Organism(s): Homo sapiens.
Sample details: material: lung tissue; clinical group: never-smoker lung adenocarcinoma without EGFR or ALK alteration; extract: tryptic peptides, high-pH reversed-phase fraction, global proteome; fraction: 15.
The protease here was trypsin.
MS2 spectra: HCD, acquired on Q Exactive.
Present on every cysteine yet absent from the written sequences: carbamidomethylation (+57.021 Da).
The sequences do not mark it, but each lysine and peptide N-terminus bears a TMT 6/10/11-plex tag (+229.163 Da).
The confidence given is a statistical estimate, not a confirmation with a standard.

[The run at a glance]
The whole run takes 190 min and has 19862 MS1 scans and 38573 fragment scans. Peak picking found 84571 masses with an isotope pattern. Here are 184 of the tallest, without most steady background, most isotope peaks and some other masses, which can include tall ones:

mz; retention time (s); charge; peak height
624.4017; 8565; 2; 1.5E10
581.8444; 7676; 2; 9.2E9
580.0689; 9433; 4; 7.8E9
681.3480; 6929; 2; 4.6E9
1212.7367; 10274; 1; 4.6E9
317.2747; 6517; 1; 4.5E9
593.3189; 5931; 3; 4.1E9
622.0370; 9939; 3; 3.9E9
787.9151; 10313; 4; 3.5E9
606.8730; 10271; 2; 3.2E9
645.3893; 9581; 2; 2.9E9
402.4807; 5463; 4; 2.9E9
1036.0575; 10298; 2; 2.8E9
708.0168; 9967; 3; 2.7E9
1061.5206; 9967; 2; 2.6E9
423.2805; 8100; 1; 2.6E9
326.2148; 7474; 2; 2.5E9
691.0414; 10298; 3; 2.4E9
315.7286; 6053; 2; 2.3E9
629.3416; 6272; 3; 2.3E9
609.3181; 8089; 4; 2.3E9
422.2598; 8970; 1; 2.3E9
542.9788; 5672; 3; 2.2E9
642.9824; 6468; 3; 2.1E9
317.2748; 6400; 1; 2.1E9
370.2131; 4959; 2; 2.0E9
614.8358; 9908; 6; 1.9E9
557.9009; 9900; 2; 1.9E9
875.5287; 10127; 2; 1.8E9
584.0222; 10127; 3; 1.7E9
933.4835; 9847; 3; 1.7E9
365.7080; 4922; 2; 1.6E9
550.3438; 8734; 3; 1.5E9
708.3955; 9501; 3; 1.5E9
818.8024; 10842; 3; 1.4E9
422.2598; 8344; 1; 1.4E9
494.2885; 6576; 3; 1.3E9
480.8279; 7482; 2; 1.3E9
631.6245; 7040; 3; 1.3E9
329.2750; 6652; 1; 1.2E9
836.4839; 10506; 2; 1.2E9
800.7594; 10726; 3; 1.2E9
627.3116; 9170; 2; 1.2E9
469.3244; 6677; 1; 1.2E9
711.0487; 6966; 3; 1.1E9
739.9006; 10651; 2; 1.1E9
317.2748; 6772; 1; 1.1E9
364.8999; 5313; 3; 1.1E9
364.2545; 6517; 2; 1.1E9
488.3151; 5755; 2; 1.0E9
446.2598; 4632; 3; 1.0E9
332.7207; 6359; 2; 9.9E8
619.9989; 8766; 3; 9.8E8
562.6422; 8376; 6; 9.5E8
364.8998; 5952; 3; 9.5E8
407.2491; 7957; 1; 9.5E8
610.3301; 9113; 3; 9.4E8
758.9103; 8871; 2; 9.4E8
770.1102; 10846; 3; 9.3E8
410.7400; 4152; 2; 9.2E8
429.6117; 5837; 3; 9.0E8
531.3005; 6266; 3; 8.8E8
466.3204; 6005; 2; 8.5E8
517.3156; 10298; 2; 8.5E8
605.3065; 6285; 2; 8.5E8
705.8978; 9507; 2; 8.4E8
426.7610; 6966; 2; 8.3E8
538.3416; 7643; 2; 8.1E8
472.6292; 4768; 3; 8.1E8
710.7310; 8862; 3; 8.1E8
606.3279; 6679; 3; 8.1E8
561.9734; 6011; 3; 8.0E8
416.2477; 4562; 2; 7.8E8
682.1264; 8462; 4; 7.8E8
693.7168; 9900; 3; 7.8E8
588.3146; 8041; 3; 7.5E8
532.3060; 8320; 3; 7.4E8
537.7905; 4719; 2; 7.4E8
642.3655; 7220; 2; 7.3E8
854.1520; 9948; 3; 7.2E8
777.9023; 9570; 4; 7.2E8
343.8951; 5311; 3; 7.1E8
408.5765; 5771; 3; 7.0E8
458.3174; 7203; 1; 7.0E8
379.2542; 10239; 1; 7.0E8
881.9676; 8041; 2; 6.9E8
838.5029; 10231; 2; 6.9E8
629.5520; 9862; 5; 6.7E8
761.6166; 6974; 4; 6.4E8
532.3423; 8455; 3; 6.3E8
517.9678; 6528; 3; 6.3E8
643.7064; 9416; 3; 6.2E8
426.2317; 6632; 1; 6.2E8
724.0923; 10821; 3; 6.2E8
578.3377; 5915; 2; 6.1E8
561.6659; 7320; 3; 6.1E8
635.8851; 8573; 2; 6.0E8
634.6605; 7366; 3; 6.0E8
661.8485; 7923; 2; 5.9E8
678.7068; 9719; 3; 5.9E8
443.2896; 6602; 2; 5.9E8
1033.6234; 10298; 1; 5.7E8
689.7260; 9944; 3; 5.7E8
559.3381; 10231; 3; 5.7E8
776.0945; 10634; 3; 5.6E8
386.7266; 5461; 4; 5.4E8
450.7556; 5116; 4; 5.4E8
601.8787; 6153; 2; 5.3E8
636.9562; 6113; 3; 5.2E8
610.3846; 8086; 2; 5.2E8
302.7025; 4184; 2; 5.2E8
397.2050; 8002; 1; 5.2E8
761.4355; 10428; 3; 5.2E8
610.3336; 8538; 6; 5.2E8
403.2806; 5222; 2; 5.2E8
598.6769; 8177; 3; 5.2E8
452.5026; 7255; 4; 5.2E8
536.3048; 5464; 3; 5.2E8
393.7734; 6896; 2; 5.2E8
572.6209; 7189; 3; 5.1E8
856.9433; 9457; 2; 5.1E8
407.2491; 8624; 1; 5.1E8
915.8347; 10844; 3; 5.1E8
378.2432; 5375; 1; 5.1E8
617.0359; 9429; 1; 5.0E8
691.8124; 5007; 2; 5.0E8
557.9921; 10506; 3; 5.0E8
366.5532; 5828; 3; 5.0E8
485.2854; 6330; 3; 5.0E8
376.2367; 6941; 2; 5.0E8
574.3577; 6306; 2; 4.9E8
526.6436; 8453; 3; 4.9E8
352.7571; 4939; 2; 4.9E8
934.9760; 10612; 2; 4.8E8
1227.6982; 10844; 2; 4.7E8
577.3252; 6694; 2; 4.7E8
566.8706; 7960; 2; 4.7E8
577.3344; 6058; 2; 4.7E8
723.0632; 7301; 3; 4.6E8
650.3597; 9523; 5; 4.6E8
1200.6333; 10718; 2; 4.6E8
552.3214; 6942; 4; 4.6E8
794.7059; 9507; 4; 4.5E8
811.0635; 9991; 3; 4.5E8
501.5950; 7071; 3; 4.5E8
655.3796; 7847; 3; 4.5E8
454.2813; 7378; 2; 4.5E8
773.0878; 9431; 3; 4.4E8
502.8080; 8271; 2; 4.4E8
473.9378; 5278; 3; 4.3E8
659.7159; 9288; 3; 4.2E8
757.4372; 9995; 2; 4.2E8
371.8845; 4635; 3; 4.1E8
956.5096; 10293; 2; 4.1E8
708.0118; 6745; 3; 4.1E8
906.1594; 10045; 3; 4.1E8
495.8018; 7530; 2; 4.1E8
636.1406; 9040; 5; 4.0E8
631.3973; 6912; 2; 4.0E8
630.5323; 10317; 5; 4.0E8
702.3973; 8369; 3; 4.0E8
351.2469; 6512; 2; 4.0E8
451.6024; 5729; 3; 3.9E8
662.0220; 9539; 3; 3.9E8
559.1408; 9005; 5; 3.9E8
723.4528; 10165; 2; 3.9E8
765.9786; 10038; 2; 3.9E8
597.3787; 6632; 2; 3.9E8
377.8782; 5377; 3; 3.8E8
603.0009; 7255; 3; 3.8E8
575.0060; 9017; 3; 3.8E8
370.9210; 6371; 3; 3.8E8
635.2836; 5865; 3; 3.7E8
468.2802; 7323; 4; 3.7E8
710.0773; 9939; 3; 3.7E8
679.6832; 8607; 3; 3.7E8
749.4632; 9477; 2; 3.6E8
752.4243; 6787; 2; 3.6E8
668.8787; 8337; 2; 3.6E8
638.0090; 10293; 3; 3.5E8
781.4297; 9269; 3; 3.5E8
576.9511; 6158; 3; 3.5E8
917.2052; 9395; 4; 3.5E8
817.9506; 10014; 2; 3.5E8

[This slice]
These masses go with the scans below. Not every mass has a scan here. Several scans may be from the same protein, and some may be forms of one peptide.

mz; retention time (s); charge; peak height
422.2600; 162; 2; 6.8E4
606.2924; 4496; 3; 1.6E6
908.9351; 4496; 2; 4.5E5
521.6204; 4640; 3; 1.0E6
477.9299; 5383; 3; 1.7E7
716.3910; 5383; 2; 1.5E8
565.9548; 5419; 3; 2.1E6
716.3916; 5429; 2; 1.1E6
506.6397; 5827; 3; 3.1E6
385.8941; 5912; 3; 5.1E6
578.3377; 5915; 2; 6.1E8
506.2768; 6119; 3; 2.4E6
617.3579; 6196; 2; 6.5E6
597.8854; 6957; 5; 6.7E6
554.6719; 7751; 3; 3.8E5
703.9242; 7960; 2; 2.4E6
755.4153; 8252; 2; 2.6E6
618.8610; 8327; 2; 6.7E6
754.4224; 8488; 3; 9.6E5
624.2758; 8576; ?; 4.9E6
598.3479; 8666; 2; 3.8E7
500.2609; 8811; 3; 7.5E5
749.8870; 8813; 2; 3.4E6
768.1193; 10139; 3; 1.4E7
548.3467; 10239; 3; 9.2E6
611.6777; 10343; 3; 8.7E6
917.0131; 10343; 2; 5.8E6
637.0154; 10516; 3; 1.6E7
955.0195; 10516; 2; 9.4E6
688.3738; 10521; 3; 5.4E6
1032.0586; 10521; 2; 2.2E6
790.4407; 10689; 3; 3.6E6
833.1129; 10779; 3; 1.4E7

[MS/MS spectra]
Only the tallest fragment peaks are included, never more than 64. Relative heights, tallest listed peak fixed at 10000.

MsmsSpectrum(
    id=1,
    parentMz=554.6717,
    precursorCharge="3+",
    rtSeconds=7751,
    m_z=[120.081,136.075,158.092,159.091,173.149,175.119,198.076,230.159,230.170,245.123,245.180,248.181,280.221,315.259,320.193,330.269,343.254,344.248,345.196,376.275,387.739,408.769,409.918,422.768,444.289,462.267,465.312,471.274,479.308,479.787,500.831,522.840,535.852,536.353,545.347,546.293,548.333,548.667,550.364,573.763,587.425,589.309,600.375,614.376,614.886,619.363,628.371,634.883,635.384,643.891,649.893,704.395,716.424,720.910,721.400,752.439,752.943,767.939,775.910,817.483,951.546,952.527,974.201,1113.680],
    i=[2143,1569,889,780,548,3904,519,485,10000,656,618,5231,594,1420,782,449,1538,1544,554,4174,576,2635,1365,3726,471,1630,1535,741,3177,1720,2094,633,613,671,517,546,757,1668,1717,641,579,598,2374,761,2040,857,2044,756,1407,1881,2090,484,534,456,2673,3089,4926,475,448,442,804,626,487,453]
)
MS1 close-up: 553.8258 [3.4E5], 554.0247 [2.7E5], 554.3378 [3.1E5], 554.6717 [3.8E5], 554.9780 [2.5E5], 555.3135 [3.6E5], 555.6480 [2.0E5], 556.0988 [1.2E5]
Proposed peptide: unknown

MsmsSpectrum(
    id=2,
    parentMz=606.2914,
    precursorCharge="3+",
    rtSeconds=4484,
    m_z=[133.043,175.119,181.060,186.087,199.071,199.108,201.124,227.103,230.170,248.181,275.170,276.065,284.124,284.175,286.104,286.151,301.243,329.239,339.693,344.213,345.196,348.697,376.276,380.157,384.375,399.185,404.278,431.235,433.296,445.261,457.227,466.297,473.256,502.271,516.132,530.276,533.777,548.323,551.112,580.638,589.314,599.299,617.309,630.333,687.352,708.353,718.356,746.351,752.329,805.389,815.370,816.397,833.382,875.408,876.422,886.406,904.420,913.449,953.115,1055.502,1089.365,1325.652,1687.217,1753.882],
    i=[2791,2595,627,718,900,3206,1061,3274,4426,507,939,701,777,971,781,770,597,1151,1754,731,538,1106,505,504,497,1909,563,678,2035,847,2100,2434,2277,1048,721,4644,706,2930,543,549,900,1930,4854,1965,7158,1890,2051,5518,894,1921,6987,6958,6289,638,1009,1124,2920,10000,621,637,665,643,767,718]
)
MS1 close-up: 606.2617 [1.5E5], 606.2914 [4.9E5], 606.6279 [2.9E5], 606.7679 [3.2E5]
Proposed peptide: NEGSESAPEGQAQQR
Match confidence: 99%
Source protein: Y-box-binding protein 1 (YBX1, P67809)
Peak identities: 175.119 y1 | 186.087 GQ internal | 199.108 PE-CO internal | 227.103 PE internal | 230.170 cleaved tag | 284.124 PEG internal | 286.151 y2-NH3 | 344.213 b1 | 431.235 y3 | 445.261 a2 | 457.227 y8 2+ | 473.256 b2 | 502.271 y4 | 530.276 b3 | 589.314 a4 | 599.299 b4-H2O | 617.309 b4 | 630.333 y5 | 687.352 y6 | 718.356 a5 | 746.351 b5 | 805.389 a6 | 815.370 b6-H2O | 816.397 y7 | 833.382 b6 | 876.422 a7 | 886.406 b7-H2O | 904.420 b7 | 913.449 y8

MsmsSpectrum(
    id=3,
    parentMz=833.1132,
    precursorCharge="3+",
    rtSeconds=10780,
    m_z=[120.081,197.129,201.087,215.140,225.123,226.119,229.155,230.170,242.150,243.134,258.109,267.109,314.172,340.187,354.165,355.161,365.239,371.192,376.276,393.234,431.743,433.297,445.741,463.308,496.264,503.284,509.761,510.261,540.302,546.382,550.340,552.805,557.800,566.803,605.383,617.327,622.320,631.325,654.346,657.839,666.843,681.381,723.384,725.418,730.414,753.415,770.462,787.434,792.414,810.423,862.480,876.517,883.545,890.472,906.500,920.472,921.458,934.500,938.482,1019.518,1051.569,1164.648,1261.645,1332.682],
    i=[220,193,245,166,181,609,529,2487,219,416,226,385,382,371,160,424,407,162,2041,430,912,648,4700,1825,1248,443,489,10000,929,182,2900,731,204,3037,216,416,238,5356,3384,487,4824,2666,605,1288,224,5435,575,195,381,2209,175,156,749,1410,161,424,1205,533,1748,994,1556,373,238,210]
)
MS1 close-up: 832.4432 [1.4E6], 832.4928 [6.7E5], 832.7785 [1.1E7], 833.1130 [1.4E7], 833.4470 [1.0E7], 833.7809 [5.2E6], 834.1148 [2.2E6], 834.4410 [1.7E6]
Proposed peptide: YFNVHELEALLQEMSSK via the M+1 peak
Match confidence: 99%
Source protein: Transport and Golgi organization protein 1 homolog (MIA3, Q5JRA6)
Peak identities: 120.081 imm(F) | 201.087 EA internal | 215.140 EL-CO internal | 225.123 EL-H2O internal | 230.170 cleaved tag | 242.150 LQ internal | 243.134 EL internal | 258.109 QE internal | 267.109 HE internal | 314.172 LEA internal | 365.239 a1 | 371.192 LQE internal | 376.276 y1 | 393.234 b1 | 445.741 b5 2+ | 463.308 y2 | 510.261 b6 2+ | 540.302 b2 | 550.340 y3 | 557.800 b7-H2O 2+ | 566.803 b7 2+ | 622.320 b8-H2O 2+ | 631.325 b8 2+ | 654.346 b3 | 657.839 b9-H2O 2+ | 666.843 b9 2+ | 681.381 y4 | 723.384 b10 2+ | 725.418 a4 | 753.415 b4 | 792.414 y5-H2O | 810.423 y5 | 862.480 a5 | 890.472 b5 | 920.472 y6-H2O | 921.458 y6-NH3 | 938.482 y6 | 1019.518 b6 | 1051.569 y7 | 1164.648 y8 | 1261.645 b8 | 1332.682 b9

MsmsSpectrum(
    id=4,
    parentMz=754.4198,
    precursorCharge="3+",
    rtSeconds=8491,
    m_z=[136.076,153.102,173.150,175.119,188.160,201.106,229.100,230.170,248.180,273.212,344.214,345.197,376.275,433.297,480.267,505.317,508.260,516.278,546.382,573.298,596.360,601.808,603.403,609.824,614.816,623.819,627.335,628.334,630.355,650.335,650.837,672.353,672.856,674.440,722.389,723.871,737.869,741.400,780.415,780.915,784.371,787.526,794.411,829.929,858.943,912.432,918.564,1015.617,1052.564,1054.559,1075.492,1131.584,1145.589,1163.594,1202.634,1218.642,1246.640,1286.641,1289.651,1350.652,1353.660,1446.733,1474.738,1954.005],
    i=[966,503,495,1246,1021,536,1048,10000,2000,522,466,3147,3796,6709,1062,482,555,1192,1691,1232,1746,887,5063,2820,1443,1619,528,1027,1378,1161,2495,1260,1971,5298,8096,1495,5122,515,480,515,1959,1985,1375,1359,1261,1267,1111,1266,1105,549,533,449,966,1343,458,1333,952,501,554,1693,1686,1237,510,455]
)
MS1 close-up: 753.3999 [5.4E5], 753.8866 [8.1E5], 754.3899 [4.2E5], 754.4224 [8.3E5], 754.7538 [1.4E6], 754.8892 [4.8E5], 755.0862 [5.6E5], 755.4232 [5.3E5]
Proposed peptide: NFRPGTENTPMIAGLGK
Match confidence: 99%
Source protein: Selenocysteine lyase (SCLY, Q96I15)
Peak identities: 201.106 PM-CO internal | 229.100 PM internal | 230.170 cleaved tag | 344.214 b1 | 376.275 y1 | 433.297 y2 | 516.278 b7 2+ | 546.382 y3 | 573.298 b8 2+ | 603.403 y4 | 614.816 b9-H2O 2+ | 623.819 b9 2+ | 630.355 b3-NH3 | 672.353 b10 2+ | 672.856 b10 2+ isotope | 674.440 y5 | 722.389 y12-NH3 2+ | 737.869 b11 2+ | 787.526 y6 | 794.411 b12 2+ | 829.929 b13 2+ | 918.564 y7 | 1015.617 y8 | 1145.589 b8 | 1218.642 a9 | 1246.640 b9 | 1446.733 a11 | 1474.738 b11

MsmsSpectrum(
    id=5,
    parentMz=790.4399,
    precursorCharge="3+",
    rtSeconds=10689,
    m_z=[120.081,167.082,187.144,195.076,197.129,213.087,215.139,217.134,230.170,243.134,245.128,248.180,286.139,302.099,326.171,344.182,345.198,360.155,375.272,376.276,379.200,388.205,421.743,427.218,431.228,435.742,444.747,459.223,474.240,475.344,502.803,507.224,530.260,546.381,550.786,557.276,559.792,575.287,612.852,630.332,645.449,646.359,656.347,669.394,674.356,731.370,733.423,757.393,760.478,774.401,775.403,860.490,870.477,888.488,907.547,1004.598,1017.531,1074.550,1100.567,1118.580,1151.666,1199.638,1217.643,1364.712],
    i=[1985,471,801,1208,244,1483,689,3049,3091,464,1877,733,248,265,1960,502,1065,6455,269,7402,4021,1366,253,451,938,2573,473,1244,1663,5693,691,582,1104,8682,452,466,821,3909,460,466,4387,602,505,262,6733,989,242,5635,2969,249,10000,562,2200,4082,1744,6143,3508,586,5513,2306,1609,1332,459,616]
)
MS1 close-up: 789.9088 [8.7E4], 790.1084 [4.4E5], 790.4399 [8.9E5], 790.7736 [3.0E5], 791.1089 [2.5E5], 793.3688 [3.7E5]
Proposed peptide: DETVTIETVFPFDVAVK via the M+1 peak
Match confidence: 99%
Source protein: Trafficking protein particle complex subunit 11 (TRAPPC11, Q7Z392)
Peak identities: 120.081 imm(F) | 187.144 TI-CO internal | 197.129 TI-H2O internal | 215.139 TI internal | 217.134 FP-CO internal | 230.170 cleaved tag | 243.134 IE internal | 245.128 FP internal | 286.139 DVA internal | 326.171 TIE-H2O internal | 344.182 TIE internal | 345.198 b1 | 360.155 PFD internal | 376.276 y1 | 459.223 PFDV internal | 474.240 b2 | 475.344 y2 | 502.803 y7 2+ | 507.224 FPFD internal | 530.260 PFDVA internal | 546.381 y3 | 557.276 b3-H2O | 575.287 b3 | 645.449 y4 | 646.359 a4 | 656.347 b4-H2O | 674.356 b4 | 757.393 b5-H2O | 760.478 y5 | 775.403 b5 | 860.490 a6 | 870.477 b6-H2O | 888.488 b6 | 907.547 y6 | 1004.598 y7 | 1017.531 b7 | 1100.567 b8-H2O | 1118.580 b8 | 1151.666 y8 | 1199.638 b9-H2O | 1217.643 b9 | 1364.712 b10

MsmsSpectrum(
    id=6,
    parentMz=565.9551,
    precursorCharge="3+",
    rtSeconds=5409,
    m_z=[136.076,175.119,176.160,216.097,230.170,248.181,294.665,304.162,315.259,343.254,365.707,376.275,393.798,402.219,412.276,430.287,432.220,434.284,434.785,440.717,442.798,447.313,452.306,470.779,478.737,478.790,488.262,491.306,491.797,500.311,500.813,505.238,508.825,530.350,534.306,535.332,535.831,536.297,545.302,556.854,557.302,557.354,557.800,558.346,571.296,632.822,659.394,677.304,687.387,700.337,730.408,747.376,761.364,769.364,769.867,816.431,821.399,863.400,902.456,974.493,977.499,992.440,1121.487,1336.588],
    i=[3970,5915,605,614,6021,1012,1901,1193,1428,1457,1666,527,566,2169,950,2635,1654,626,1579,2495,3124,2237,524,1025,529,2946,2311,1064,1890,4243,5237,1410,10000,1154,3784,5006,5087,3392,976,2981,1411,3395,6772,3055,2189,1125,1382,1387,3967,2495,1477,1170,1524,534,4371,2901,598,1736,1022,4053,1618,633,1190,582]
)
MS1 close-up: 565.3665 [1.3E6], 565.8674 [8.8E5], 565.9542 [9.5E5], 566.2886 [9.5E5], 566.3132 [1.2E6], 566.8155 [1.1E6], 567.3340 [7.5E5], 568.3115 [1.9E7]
Proposed peptide: LSQEEYERQER
Match confidence: 99%
Source protein: Transport and Golgi organization protein 1 homolog (MIA3, Q5JRA6)
Peak identities: 136.076 imm(Y) | 175.119 y1 | 230.170 cleaved tag | 294.665 y4 2+ | 304.162 y2 | 315.259 a1 | 343.254 b1 | 412.276 b2-H2O | 430.287 b2 | 432.220 y3 | 440.717 y6 2+ | 505.238 y7 2+ | 530.350 a3 | 558.346 b3 | 571.296 y4-NH3 | 632.822 b8 2+ | 659.394 a4 | 677.304 y10 2+ | 687.387 b4 | 700.337 y5-NH3 | 816.431 b5 | 863.400 y6-NH3 | 992.440 y7-NH3 | 1121.487 y8-NH3 | 1336.588 y10-NH3

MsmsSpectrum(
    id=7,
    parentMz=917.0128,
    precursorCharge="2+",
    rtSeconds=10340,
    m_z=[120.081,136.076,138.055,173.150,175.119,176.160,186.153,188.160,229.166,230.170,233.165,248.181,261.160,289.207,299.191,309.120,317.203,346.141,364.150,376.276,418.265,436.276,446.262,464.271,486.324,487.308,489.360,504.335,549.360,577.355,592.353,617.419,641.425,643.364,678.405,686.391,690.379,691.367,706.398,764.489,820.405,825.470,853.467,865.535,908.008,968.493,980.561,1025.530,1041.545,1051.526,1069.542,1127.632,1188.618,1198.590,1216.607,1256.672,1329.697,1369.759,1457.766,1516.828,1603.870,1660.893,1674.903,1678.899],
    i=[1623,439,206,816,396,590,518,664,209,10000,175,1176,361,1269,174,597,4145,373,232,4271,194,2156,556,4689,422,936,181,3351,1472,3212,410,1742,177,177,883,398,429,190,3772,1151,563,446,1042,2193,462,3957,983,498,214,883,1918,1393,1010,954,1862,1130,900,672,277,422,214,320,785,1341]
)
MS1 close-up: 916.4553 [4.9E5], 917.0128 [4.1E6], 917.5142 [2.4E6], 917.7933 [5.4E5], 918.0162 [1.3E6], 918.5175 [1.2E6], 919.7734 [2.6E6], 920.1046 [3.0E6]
Proposed peptide: SFIEFDTFIQK
Match confidence: 99%
Source protein: Vesicle-trafficking protein SEC22b (SEC22B, O75396)
Peak identities: 120.081 imm(F) | 230.170 cleaved tag | 233.165 FI-CO internal | 261.160 FI internal | 289.207 a1 | 317.203 b1 | 346.141 FDT-H2O internal | 364.150 FDT internal | 376.276 y1 | 436.276 a2 | 446.262 b2-H2O | 464.271 b2 | 486.324 y2-H2O | 487.308 y2-NH3 | 504.335 y2 | 549.360 a3 | 577.355 b3 | 617.419 y3 | 678.405 a4 | 706.398 b4 | 764.489 y4 | 825.470 a5 | 853.467 b5 | 865.535 y5 | 908.008 prec-H2O 2+ | 968.493 b6 | 980.561 y6 | 1041.545 a7 | 1051.526 b7-H2O | 1069.542 b7 | 1127.632 y7 | 1188.618 a8 | 1198.590 b8-H2O | 1216.607 b8 | 1256.672 y8 | 1329.697 b9 | 1369.759 y9 | 1457.766 b10 | 1516.828 y10

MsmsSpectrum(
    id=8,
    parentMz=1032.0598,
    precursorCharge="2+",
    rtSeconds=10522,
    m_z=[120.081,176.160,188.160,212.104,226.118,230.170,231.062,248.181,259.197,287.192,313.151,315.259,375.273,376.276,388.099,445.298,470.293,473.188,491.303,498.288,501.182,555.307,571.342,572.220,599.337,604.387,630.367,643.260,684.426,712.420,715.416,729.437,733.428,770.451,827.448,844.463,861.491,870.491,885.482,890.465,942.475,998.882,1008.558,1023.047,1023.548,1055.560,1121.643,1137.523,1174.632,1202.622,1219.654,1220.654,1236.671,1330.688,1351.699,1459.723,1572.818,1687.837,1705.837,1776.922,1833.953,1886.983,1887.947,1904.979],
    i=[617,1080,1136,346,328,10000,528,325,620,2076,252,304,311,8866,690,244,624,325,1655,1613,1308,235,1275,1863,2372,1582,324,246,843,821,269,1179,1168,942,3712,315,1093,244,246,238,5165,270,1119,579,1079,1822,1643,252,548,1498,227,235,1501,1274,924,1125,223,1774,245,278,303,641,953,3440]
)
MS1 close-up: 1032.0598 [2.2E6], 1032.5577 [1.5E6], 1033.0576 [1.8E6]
Proposed peptide: GPNTLDDLFQELDK
Match confidence: 99%
Source protein: Protein S100-G (S100G, P29377)
Peak identities: 120.081 imm(F) | 212.104 PN internal | 230.170 cleaved tag | 231.062 DD internal | 259.197 a1 | 287.192 b1 | 313.151 PNT internal | 376.276 y1 | 470.293 a3 | 491.303 y2 | 498.288 b3 | 571.342 a4 | 599.337 b4 | 604.387 y3 | 684.426 a5 | 712.420 b5 | 715.416 y4-H2O | 733.428 y4 | 827.448 b6 | 844.463 y5-NH3 | 861.491 y5 | 942.475 b7 | 1008.558 y6 | 1023.047 prec-H2O 2+ | 1023.548 prec-NH3 2+ | 1055.560 b8 | 1121.643 y7 | 1174.632 a9 | 1202.622 b9 | 1219.654 y8-NH3 | 1220.654 y8-NH3 isotope | 1236.671 y8 | 1330.688 b10 | 1351.699 y9 | 1459.723 b11 | 1572.818 b12 | 1687.837 b13 | 1776.922 y13

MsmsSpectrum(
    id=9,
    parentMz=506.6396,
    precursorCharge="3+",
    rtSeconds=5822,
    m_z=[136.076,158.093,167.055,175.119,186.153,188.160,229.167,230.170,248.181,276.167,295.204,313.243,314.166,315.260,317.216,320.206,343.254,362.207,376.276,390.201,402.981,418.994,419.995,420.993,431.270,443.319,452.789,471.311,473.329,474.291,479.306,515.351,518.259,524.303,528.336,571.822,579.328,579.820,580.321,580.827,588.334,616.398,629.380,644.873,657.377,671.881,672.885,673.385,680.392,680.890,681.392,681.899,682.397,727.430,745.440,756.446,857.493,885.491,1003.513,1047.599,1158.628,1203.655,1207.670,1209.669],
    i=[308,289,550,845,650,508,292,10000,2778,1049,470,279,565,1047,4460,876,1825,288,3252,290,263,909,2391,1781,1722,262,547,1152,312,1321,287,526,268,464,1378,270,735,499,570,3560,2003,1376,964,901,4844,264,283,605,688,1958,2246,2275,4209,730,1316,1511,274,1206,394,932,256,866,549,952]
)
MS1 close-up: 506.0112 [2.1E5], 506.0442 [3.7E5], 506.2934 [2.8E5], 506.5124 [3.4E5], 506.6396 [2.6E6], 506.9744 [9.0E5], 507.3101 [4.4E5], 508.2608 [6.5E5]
Proposed peptide: IQGEVETRK
Match confidence: 99%
Source protein: Nuclear envelope integral membrane protein 1 (NEMP1, O14524)
Peak identities: 230.170 cleaved tag | 315.260 a1 | 317.216 y3 2+ | 343.254 b1 | 376.276 y1 | 431.270 y5 2+ | 443.319 a2 | 471.311 b2 | 515.351 y2-NH3 | 524.303 y7 2+ | 528.336 b3 | 571.822 b8 2+ | 579.328 y8-H2O 2+ | 579.820 y8-NH3 2+ | 580.321 y8-NH3 2+ isotope | 588.334 y8 2+ | 616.398 y3-NH3 | 629.380 a4 | 657.377 b4 | 745.440 y4-NH3 | 756.446 b5 | 857.493 a6 | 885.491 b6 | 1047.599 y7 | 1158.628 y8-NH3

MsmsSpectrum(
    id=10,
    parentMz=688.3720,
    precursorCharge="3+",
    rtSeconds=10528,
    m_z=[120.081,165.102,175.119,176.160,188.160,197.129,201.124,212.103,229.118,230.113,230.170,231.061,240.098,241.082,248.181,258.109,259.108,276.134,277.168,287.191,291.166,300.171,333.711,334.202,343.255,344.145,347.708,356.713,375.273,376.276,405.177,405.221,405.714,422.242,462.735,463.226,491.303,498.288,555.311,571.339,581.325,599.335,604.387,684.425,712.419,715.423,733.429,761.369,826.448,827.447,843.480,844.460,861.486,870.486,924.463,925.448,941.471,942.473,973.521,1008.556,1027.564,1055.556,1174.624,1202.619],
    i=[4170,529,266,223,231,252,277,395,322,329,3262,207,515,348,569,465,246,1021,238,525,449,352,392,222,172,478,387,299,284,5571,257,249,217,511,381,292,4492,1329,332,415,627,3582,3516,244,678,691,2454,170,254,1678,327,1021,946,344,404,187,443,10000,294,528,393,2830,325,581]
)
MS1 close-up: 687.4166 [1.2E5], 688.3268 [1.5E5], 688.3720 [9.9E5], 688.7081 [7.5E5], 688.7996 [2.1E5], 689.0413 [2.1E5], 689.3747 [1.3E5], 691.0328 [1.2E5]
The same neutral mass as scan 8, in a different charge state and at about the same time. The peaks in common include that scan's b8, b9, y1, y2, y3, y4, y5 and y6.
Proposed peptide: GPNTLDDLFQELDK
Match confidence: 99%
Source protein: Protein S100-G (S100G, P29377)
Peak identities: 120.081 imm(F) | 201.124 LD-CO internal | 212.103 PN internal | 229.118 LD internal | 230.113 QE-CO internal | 230.170 cleaved tag | 231.061 DD internal | 240.098 QE-H2O internal | 258.109 QE internal | 276.134 FQ internal | 287.191 b1 | 344.145 LDD internal | 376.276 y1 | 405.177 FQE internal | 422.242 y5-H2O 2+ | 491.303 y2 | 498.288 b3 | 571.339 a4 | 581.325 b4-H2O | 599.335 b4 | 604.387 y3 | 684.425 a5 | 712.419 b5 | 715.423 y4-H2O | 733.429 y4 | 827.447 b6 | 843.480 y5-H2O | 844.460 y5-NH3 | 861.486 y5 | 924.463 b7-H2O | 925.448 b7-NH3 | 942.473 b7 | 1008.556 y6 | 1027.564 a8 | 1055.556 b8 | 1174.624 a9 | 1202.619 b9

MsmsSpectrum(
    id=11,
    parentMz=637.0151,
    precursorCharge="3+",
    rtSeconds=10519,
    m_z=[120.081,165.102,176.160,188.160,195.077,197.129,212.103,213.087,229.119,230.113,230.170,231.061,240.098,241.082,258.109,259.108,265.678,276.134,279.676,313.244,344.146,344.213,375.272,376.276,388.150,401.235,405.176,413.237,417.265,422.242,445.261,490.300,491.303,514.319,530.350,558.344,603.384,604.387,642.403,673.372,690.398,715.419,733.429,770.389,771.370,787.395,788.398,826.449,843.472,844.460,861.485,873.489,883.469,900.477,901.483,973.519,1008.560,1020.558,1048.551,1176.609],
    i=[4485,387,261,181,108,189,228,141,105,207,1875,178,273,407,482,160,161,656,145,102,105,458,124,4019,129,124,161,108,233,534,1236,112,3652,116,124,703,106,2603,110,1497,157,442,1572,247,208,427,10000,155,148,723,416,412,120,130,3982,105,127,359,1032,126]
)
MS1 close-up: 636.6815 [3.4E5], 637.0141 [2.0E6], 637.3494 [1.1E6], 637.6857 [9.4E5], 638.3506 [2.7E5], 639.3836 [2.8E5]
Compared with scan 10, the neutral mass is about 154.07 Da lighter. The peaks in common include scan 10's y1, y2, y3, y4, y5 and y6. Shifted by that mass: that scan's b3 to 344.213 (b1 here), b4 to 445.261 (b2 here), b5 to 558.344 (b3 here), b6 to 673.372 (b4 here), b7 to 788.398 (b5 here).
Proposed peptide: NTLDDLFQELDK
Match confidence: 99%
Source protein: Protein S100-G (S100G, P29377)
Peak identities: 120.081 imm(F) | 229.119 LD internal | 230.113 QE-CO internal | 230.170 cleaved tag | 231.061 DD internal | 240.098 QE-H2O internal | 258.109 QE internal | 276.134 FQ internal | 344.146 LDD internal | 344.213 b1 | 376.276 y1 | 405.176 FQE internal | 417.265 a2 | 422.242 y5-H2O 2+ | 445.261 b2 | 491.303 y2 | 530.350 a3 | 558.344 b3 | 604.387 y3 | 673.372 b4 | 715.419 y4-H2O | 733.429 y4 | 770.389 b5-H2O | 771.370 b5-NH3 | 788.398 b5 | 843.472 y5-H2O | 844.460 y5-NH3 | 861.485 y5 | 873.489 a6 | 883.469 b6-H2O | 901.483 b6 | 1008.560 y6 | 1020.558 a7 | 1048.551 b7 | 1176.609 b8

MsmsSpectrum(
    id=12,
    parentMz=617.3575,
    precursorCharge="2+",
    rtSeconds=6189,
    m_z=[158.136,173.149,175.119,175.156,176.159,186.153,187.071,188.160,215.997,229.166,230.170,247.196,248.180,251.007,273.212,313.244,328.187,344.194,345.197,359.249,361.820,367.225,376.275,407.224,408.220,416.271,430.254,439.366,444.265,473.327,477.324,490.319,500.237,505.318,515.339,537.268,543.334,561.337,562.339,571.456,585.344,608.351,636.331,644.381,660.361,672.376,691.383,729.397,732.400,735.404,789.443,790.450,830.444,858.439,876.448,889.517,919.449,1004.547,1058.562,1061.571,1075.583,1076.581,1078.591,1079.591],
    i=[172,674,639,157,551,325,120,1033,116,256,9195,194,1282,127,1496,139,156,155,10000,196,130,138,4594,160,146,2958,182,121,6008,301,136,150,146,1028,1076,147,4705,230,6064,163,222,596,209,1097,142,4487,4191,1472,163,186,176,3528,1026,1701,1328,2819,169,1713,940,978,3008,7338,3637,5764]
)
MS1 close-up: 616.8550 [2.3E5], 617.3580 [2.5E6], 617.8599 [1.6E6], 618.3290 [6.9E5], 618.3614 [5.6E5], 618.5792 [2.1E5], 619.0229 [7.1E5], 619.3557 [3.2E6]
Proposed peptide: DVVEGEK
Match confidence: 99%
Source protein: Y-box-binding protein 1 (YBX1, P67809) (or a close relative)
Peak identities: 187.071 EG internal | 230.170 cleaved tag | 328.187 VVE internal | 345.197 b1 | 359.249 y1-NH3 | 376.275 y1 | 416.271 a2 | 444.265 b2 | 505.318 y2 | 515.339 a3 | 543.334 b3 | 562.339 y3 | 608.351 prec-H2O 2+ | 644.381 a4 | 672.376 b4 | 691.383 y4 | 729.397 b5 | 790.450 y5 | 830.444 a6 | 858.439 b6 | 889.517 y6

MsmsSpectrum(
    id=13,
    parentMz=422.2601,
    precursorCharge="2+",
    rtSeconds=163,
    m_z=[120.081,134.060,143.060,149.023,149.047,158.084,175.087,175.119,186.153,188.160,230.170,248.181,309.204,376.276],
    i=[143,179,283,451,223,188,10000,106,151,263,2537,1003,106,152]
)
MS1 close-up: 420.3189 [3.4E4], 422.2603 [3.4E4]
Proposed peptide: no reliable match

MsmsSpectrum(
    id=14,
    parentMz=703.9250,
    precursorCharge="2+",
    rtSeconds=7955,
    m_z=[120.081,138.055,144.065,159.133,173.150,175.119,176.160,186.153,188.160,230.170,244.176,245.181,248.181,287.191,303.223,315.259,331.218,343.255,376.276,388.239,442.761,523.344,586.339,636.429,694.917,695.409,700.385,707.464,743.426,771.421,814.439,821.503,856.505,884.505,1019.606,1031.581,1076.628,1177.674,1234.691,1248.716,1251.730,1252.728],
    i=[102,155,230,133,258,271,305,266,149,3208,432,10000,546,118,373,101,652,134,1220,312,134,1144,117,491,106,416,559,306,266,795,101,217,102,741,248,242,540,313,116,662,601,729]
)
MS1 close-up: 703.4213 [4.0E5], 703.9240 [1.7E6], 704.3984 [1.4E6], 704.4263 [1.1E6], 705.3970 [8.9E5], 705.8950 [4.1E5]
Proposed peptide: TGPTNAIFK
Match confidence: 99%
Source protein: Poly(rC)-binding protein 1 (PCBP1, Q15365)
Peak identities: 120.081 imm(F) | 230.170 cleaved tag | 303.223 a1 | 331.218 b1 | 376.276 y1 | 388.239 b2 | 523.344 y2 | 586.339 b4 | 636.429 y3 | 694.917 prec-H2O 2+ | 695.409 prec-NH3 2+ | 700.385 b5 | 707.464 y4 | 743.426 a6 | 771.421 b6 | 821.503 y5 | 856.505 a7 | 884.505 b7 | 1019.606 y7 | 1031.581 b8 | 1076.628 y8

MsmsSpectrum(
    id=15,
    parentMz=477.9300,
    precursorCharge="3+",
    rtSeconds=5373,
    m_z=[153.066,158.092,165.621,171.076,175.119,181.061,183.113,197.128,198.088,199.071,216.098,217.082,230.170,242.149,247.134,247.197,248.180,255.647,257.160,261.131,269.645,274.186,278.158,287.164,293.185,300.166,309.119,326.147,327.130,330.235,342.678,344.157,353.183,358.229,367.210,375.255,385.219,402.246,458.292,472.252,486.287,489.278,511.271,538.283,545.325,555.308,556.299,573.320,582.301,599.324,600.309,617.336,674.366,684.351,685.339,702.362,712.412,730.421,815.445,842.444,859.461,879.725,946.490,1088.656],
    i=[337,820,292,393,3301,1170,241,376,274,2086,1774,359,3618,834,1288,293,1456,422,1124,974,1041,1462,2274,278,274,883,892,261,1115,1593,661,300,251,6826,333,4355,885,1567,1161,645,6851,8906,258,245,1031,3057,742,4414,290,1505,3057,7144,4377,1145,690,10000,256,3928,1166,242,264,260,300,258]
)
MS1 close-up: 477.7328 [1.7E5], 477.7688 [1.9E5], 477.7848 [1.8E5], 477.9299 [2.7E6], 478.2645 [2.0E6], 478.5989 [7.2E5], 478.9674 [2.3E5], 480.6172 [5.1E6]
Proposed peptide: QQSELQSQVR
Match confidence: 99%
Source protein: LIM and SH3 domain protein 1 (LASP1, Q14847)
Peak identities: 158.092 y1-NH3 | 175.119 y1 | 198.088 QS-H2O internal | 199.071 SE-H2O internal | 216.098 QS internal | 217.082 SE internal | 230.170 cleaved tag | 242.149 LQ internal | 257.160 y2-NH3 | 274.186 y2 | 300.166 y5-H2O 2+ | 326.147 QSQ-H2O internal | 330.235 a1 | 344.157 QSQ internal | 358.229 b1 | 385.219 y3-NH3 | 402.246 y3 | 458.292 a2 | 472.252 prec-NH3 3+ | 486.287 b2 | 489.278 y4 | 545.325 a3 | 555.308 b3-H2O | 573.320 b3 | 599.324 y5-H2O | 600.309 y5-NH3 | 617.336 y5 | 674.366 a4 | 684.351 b4-H2O | 685.339 b4-NH3 | 702.362 b4 | 712.412 y6-H2O | 730.421 y6 | 815.445 b5 | 842.444 y7-NH3 | 859.461 y7 | 946.490 y8

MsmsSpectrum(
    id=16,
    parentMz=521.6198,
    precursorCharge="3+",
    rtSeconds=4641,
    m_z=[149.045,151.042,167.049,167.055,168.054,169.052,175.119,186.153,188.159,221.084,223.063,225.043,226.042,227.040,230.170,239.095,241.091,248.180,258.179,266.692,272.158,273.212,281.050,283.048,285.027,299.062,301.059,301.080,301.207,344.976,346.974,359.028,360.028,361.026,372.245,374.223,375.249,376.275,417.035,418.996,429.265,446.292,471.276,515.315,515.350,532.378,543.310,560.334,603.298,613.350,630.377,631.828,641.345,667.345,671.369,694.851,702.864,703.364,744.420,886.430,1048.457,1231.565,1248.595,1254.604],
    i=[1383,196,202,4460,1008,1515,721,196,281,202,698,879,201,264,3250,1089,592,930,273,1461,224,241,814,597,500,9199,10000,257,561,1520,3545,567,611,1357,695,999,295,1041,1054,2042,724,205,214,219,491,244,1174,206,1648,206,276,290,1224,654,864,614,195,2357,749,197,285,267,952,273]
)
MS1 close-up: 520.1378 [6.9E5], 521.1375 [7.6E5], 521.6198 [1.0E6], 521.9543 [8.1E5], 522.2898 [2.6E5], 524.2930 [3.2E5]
Proposed peptide: AAGNQMNDRK
Match confidence: 90%
Source protein: Transport and Golgi organization protein 1 homolog (MIA3, Q5JRA6)
Peak identities: 230.170 cleaved tag | 258.179 y2-NH3 2+ | 266.692 y2 2+ | 273.212 a1 | 301.207 b1 | 372.245 b2 | 376.275 y1 | 429.265 b3 | 515.315 a4 | 515.350 y2-NH3 | 532.378 y2 | 543.310 b4 | 630.377 y3-NH3 | 631.828 y9 2+ | 671.369 b5 | 744.420 y4-NH3

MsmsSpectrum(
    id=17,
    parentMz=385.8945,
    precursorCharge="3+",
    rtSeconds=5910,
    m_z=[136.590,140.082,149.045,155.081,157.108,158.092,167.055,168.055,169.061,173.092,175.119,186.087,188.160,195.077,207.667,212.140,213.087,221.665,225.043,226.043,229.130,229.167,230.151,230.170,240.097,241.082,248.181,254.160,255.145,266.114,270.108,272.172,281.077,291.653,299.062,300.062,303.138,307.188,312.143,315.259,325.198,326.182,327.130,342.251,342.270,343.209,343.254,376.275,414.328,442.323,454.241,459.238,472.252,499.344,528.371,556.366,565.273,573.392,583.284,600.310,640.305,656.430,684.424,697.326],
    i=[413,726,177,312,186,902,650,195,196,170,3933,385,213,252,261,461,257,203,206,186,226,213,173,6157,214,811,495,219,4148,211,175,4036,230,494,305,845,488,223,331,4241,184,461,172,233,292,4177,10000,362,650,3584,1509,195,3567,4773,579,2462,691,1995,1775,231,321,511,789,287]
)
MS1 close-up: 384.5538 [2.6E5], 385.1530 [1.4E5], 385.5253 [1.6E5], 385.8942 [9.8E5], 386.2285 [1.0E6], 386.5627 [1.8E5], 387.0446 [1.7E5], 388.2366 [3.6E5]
Proposed peptide: IVGGQEAPR
Match confidence: 99%
Source protein: Tryptase beta-2 (TPSB2, P20231) (or a close relative)
Peak identities: 136.590 y2 2+ | 157.108 y1-H2O | 158.092 y1-NH3 | 175.119 y1 | 186.087 GQ internal | 230.170 cleaved tag | 254.160 y2-H2O | 255.145 y2-NH3 | 272.172 y2 | 291.653 y5-H2O 2+ | 315.259 a1 | 325.198 y3-H2O | 326.182 y3-NH3 | 343.209 y3 | 343.254 b1 | 414.328 a2 | 442.323 b2 | 454.241 y4-H2O | 472.252 y4 | 499.344 b3 | 528.371 a4 | 556.366 b4 | 583.284 y5-NH3 | 600.310 y5 | 640.305 y6-NH3 | 656.430 a5 | 684.424 b5 | 697.326 y7-NH3

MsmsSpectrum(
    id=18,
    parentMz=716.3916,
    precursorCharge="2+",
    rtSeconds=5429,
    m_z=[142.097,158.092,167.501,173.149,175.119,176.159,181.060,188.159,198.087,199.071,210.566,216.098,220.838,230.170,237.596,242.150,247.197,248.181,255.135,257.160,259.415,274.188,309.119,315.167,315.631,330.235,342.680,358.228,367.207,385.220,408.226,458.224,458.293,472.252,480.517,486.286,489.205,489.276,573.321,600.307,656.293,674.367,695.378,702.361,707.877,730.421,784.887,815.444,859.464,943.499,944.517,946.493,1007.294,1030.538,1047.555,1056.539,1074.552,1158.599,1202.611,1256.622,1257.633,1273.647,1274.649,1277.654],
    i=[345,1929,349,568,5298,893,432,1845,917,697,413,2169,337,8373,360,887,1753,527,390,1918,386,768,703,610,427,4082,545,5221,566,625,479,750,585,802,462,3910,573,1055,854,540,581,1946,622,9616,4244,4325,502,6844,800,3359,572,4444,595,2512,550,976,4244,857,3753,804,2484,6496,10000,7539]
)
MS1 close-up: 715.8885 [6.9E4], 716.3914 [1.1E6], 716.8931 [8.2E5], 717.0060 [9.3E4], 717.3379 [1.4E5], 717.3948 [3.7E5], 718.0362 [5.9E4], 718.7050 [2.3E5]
The same neutral mass as scan 15, at another charge. Recurring here: that scan's b4, b5, y1, y2, y4, y6, y7 and y8.
Proposed peptide: QQSELQSQVR
Match confidence: 99%
Source protein: LIM and SH3 domain protein 1 (LASP1, Q14847)
Peak identities: 158.092 y1-NH3 | 175.119 y1 | 198.087 QS-H2O internal | 216.098 QS internal | 230.170 cleaved tag | 242.150 LQ internal | 257.160 y2-NH3 | 274.188 y2 | 315.167 SQV internal | 330.235 a1 | 358.228 b1 | 385.220 y3-NH3 | 458.224 QSEL internal | 458.293 a2 | 472.252 y4-NH3 | 486.286 b2 | 489.276 y4 | 573.321 b3 | 600.307 y5-NH3 | 674.367 a4 | 702.361 b4 | 707.877 prec-NH3 2+ | 730.421 y6 | 815.444 b5 | 859.464 y7 | 943.499 b6 | 946.493 y8 | 1030.538 b7 | 1056.539 y9-H2O | 1074.552 y9 | 1158.599 b8

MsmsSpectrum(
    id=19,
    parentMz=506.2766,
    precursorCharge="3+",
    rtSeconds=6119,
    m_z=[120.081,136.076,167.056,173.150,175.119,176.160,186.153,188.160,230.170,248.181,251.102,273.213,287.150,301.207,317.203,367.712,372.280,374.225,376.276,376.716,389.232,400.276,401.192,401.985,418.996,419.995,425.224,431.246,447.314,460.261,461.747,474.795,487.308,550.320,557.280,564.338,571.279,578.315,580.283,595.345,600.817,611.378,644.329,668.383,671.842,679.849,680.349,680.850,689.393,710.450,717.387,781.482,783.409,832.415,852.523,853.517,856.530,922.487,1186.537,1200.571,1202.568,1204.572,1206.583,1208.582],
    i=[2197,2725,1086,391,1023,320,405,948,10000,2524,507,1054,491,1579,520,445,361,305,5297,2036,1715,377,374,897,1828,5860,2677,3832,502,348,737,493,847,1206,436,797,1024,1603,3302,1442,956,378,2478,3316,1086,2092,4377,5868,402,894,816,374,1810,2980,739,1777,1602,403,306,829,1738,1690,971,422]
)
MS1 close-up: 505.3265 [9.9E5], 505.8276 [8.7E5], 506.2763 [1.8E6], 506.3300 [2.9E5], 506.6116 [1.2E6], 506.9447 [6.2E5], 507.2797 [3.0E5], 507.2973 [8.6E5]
Proposed peptide: SGGFRDYEK
Match confidence: 99%
Source protein: Ubiquitin-associated and SH3 domain-containing protein B (UBASH3B, Q8TF42)
Peak identities: 120.081 imm(F) | 136.076 imm(Y) | 230.170 cleaved tag | 317.203 b1 | 367.712 b5 2+ | 374.225 b2 | 376.276 y1 | 425.224 b6 2+ | 431.246 b3 | 461.747 y5-NH3 2+ | 487.308 y2-H2O | 550.320 a4 | 571.279 b8 2+ | 578.315 b4 | 600.817 y8 2+ | 668.383 y3 | 717.387 b5-NH3 | 783.409 y4 | 832.415 b6-NH3 | 922.487 y5-NH3

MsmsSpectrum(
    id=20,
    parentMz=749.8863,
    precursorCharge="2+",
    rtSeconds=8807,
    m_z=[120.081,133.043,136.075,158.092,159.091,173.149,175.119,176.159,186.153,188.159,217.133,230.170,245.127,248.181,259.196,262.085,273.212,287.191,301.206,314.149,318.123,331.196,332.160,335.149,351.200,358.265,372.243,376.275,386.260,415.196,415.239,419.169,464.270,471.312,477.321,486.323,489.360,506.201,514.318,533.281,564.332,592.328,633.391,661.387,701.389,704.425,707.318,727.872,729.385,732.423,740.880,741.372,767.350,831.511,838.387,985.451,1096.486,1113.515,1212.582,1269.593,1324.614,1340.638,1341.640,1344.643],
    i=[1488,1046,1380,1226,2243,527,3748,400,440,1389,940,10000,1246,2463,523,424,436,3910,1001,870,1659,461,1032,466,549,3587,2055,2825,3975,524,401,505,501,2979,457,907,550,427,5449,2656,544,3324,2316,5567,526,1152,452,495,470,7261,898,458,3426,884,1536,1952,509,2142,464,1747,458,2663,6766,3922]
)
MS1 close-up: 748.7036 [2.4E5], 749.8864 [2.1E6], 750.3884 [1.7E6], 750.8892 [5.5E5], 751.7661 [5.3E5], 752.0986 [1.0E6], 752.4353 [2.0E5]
Proposed peptide: GVQFAPFSTCR
Match confidence: 99%
Source protein: Alkyldihydroxyacetonephosphate synthase, peroxisomal (AGPS, O00116)
Peak identities: 120.081 imm(F) | 133.043 imm(C(cam)) | 158.092 y1-NH3 | 175.119 y1 | 217.133 PF-CO internal | 230.170 cleaved tag | 245.127 PF internal | 259.196 a1 | 262.085 TC internal | 287.191 b1 | 314.149 PFS-H2O internal | 318.123 y2-NH3 | 332.160 PFS internal | 335.149 y2 | 358.265 a2 | 386.260 b2 | 419.169 y3-NH3 | 486.323 a3 | 506.201 y4-NH3 | 514.318 b3 | 633.391 a4 | 661.387 b4 | 704.425 a5 | 732.423 b5 | 740.880 prec-H2O 2+ | 741.372 prec-NH3 2+ | 767.350 y6 | 838.387 y7 | 985.451 y8 | 1096.486 y9-NH3 | 1113.515 y9 | 1212.582 y10

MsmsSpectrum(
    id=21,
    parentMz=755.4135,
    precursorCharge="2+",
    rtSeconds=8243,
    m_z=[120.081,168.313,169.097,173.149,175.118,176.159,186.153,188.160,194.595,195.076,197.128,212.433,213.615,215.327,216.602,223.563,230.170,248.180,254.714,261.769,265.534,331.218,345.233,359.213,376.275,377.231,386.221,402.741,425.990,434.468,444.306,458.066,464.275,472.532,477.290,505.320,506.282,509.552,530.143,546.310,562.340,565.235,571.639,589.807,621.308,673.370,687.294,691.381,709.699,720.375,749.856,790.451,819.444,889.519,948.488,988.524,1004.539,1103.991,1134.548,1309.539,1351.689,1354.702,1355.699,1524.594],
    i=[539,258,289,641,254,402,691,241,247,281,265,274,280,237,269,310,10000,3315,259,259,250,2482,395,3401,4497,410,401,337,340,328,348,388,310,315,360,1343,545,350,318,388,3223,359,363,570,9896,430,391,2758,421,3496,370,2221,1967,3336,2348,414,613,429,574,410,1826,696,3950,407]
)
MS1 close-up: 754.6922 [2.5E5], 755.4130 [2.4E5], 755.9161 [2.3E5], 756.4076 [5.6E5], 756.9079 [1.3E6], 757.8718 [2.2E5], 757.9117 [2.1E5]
Compared with scan 12, this peptide measures about 276.11 Da heavier. Shared peaks include scan 12's y1, y2, y3, y4, y5 and y6. Shifted by that mass: scan 12's b1 to 621.308 (b3 here), b2 to 720.375 (b4 here), b3 to 819.444 (b5 here), b4 to 948.488 (b6 here), b6 to 1134.548 (b8 here).
Proposed peptide: EFDVVEGEK
Match confidence: 99%
Source protein: Y-box-binding protein 1 (YBX1, P67809) (or a close relative)
Peak identities: 120.081 imm(F) | 230.170 cleaved tag | 331.218 a1 | 359.213 b1 | 376.275 y1 | 505.320 y2 | 506.282 b2 | 562.340 y3 | 621.308 b3 | 673.370 y4-H2O | 691.381 y4 | 720.375 b4 | 790.451 y5 | 819.444 b5 | 889.519 y6 | 948.488 b6 | 1004.539 y7 | 1134.548 b8

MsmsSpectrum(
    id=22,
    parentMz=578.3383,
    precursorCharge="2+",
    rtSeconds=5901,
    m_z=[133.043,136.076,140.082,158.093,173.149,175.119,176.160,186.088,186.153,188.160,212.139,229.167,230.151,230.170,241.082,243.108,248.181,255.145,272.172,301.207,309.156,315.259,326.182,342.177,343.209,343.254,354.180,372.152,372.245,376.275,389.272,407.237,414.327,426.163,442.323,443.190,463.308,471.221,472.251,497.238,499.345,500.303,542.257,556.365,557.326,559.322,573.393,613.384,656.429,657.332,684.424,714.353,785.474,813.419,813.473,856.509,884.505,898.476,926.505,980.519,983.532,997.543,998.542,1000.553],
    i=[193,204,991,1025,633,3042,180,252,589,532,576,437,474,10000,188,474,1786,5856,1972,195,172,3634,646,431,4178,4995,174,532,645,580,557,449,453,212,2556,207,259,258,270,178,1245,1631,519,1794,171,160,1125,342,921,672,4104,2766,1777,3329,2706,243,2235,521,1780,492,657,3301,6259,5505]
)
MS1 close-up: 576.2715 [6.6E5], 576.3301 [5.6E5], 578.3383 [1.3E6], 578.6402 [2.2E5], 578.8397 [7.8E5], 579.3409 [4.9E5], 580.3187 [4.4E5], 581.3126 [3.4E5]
Same neutral mass as scan 17, at another charge and at about the same time. Shared peaks include that scan's b2, b3, b4, b5, y1, y2, y3 and y4.
Proposed peptide: IVGGQEAPR
Match confidence: 99%
Source protein: Tryptase beta-2 (TPSB2, P20231) (or a close relative)
Peak identities: 158.093 y1-NH3 | 175.119 y1 | 186.088 GQ internal | 230.170 cleaved tag | 243.108 GGQ internal | 255.145 y2-NH3 | 272.172 y2 | 315.259 a1 | 326.182 y3-NH3 | 342.177 VGGQ internal | 343.209 y3 | 343.254 b1 | 372.152 GGQE internal | 414.327 a2 | 442.323 b2 | 472.251 y4 | 499.345 b3 | 556.365 b4 | 656.429 a5 | 657.332 y6 | 684.424 b5 | 714.353 y7 | 785.474 a6 | 813.419 y8 | 813.473 b6 | 856.509 a7 | 884.505 b7

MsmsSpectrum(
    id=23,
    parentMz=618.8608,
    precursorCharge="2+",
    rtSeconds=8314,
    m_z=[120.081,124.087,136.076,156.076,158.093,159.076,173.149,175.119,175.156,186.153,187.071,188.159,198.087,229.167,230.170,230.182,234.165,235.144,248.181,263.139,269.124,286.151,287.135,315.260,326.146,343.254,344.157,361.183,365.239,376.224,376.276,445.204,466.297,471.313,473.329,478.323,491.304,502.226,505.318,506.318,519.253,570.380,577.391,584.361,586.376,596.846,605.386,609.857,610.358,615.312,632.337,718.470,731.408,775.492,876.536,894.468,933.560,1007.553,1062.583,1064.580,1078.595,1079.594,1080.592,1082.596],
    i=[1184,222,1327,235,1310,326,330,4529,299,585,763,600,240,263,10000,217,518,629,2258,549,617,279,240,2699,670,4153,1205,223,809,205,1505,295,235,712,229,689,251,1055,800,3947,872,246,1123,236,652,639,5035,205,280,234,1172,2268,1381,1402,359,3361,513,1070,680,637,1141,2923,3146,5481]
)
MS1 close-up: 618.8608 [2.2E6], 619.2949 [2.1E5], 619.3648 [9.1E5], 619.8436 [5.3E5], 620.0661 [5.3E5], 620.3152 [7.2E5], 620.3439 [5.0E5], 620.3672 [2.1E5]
Proposed peptide: LYVIGTGER
Match confidence: 99%
Source protein: NudC domain-containing protein 1 (NUDCD1, Q96RS6)
Peak identities: 136.076 imm(Y) | 158.093 y1-NH3 | 159.076 GT internal | 175.119 y1 | 187.071 GE internal | 230.170 cleaved tag | 235.144 YV-CO internal | 263.139 YV internal | 286.151 y2-H2O | 287.135 y2-NH3 | 315.260 a1 | 343.254 b1 | 344.157 y3-NH3 | 361.183 y3 | 376.224 YVI internal | 445.204 y4-NH3 | 478.323 a2 | 502.226 y5-NH3 | 506.318 b2 | 519.253 y5 | 577.391 a3 | 605.386 b3 | 609.857 prec-H2O 2+ | 610.358 prec-H2O 2+ isotope | 615.312 y6-NH3 | 632.337 y6 | 718.470 b4 | 731.408 y7 | 775.492 b5 | 876.536 b6 | 894.468 y8 | 933.560 b7

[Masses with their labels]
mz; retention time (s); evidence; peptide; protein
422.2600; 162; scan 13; unassigned; -
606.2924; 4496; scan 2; NEGSESAPEGQAQQR; YBX1
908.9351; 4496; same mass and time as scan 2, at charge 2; NEGSESAPEGQAQQR; YBX1
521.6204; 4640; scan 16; AAGNQMNDRK; MIA3
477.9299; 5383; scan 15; QQSELQSQVR; LASP1
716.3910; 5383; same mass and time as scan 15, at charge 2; QQSELQSQVR; LASP1
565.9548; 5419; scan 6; LSQEEYERQER; MIA3
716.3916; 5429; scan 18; QQSELQSQVR; LASP1
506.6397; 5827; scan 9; IQGEVETRK; NEMP1
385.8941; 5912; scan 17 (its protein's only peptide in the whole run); IVGGQEAPR; TPSB2 (or a close relative) (rests on one peptide)
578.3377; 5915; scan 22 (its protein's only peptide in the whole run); IVGGQEAPR; TPSB2 (or a close relative) (rests on one peptide)
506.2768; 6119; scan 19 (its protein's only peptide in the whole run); SGGFRDYEK; UBASH3B (rests on one peptide)
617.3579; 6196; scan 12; DVVEGEK; YBX1 (or a close relative)
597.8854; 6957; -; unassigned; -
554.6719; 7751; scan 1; unassigned; -
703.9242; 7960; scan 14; TGPTNAIFK; PCBP1
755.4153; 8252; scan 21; EFDVVEGEK; YBX1 (or a close relative)
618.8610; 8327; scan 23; LYVIGTGER; NUDCD1
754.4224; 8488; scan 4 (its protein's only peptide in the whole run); NFRPGTENTPMIAGLGK; SCLY (rests on one peptide)
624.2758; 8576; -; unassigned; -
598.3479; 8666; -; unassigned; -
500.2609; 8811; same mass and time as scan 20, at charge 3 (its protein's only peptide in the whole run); GVQFAPFSTCR; AGPS (rests on one peptide)
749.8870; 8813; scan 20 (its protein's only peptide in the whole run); GVQFAPFSTCR; AGPS (rests on one peptide)
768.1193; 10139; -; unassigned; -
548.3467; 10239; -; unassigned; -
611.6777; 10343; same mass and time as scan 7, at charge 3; SFIEFDTFIQK; SEC22B
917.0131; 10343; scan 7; SFIEFDTFIQK; SEC22B
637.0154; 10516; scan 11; NTLDDLFQELDK; S100G
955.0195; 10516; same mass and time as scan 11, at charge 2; NTLDDLFQELDK; S100G
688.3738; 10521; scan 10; GPNTLDDLFQELDK; S100G
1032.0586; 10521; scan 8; GPNTLDDLFQELDK; S100G
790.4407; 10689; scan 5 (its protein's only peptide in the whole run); DETVTIETVFPFDVAVK via the M+1 peak; TRAPPC11 (rests on one peptide)
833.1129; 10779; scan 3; YFNVHELEALLQEMSSK via the M+1 peak; MIA3

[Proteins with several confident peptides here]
- Scans 2, 12 and 21: 3 peptides of Y-box-binding protein 1 (YBX1, P67809). These scans cover residues 110-118 and 171-185 of its 324 residues. 2 of the peptides could also come from a close relative.
- Scans 3, 6 and 16: 3 peptides of Transport and Golgi organization protein 1 homolog (MIA3, Q5JRA6). These scans cover residues 562-571, 942-958 and 1538-1548 of its 1907 residues.
- Scans 8, 10 and 11: 2 peptides of Protein S100-G (S100G, P29377). These scans cover residues 46-59 of its 79 residues.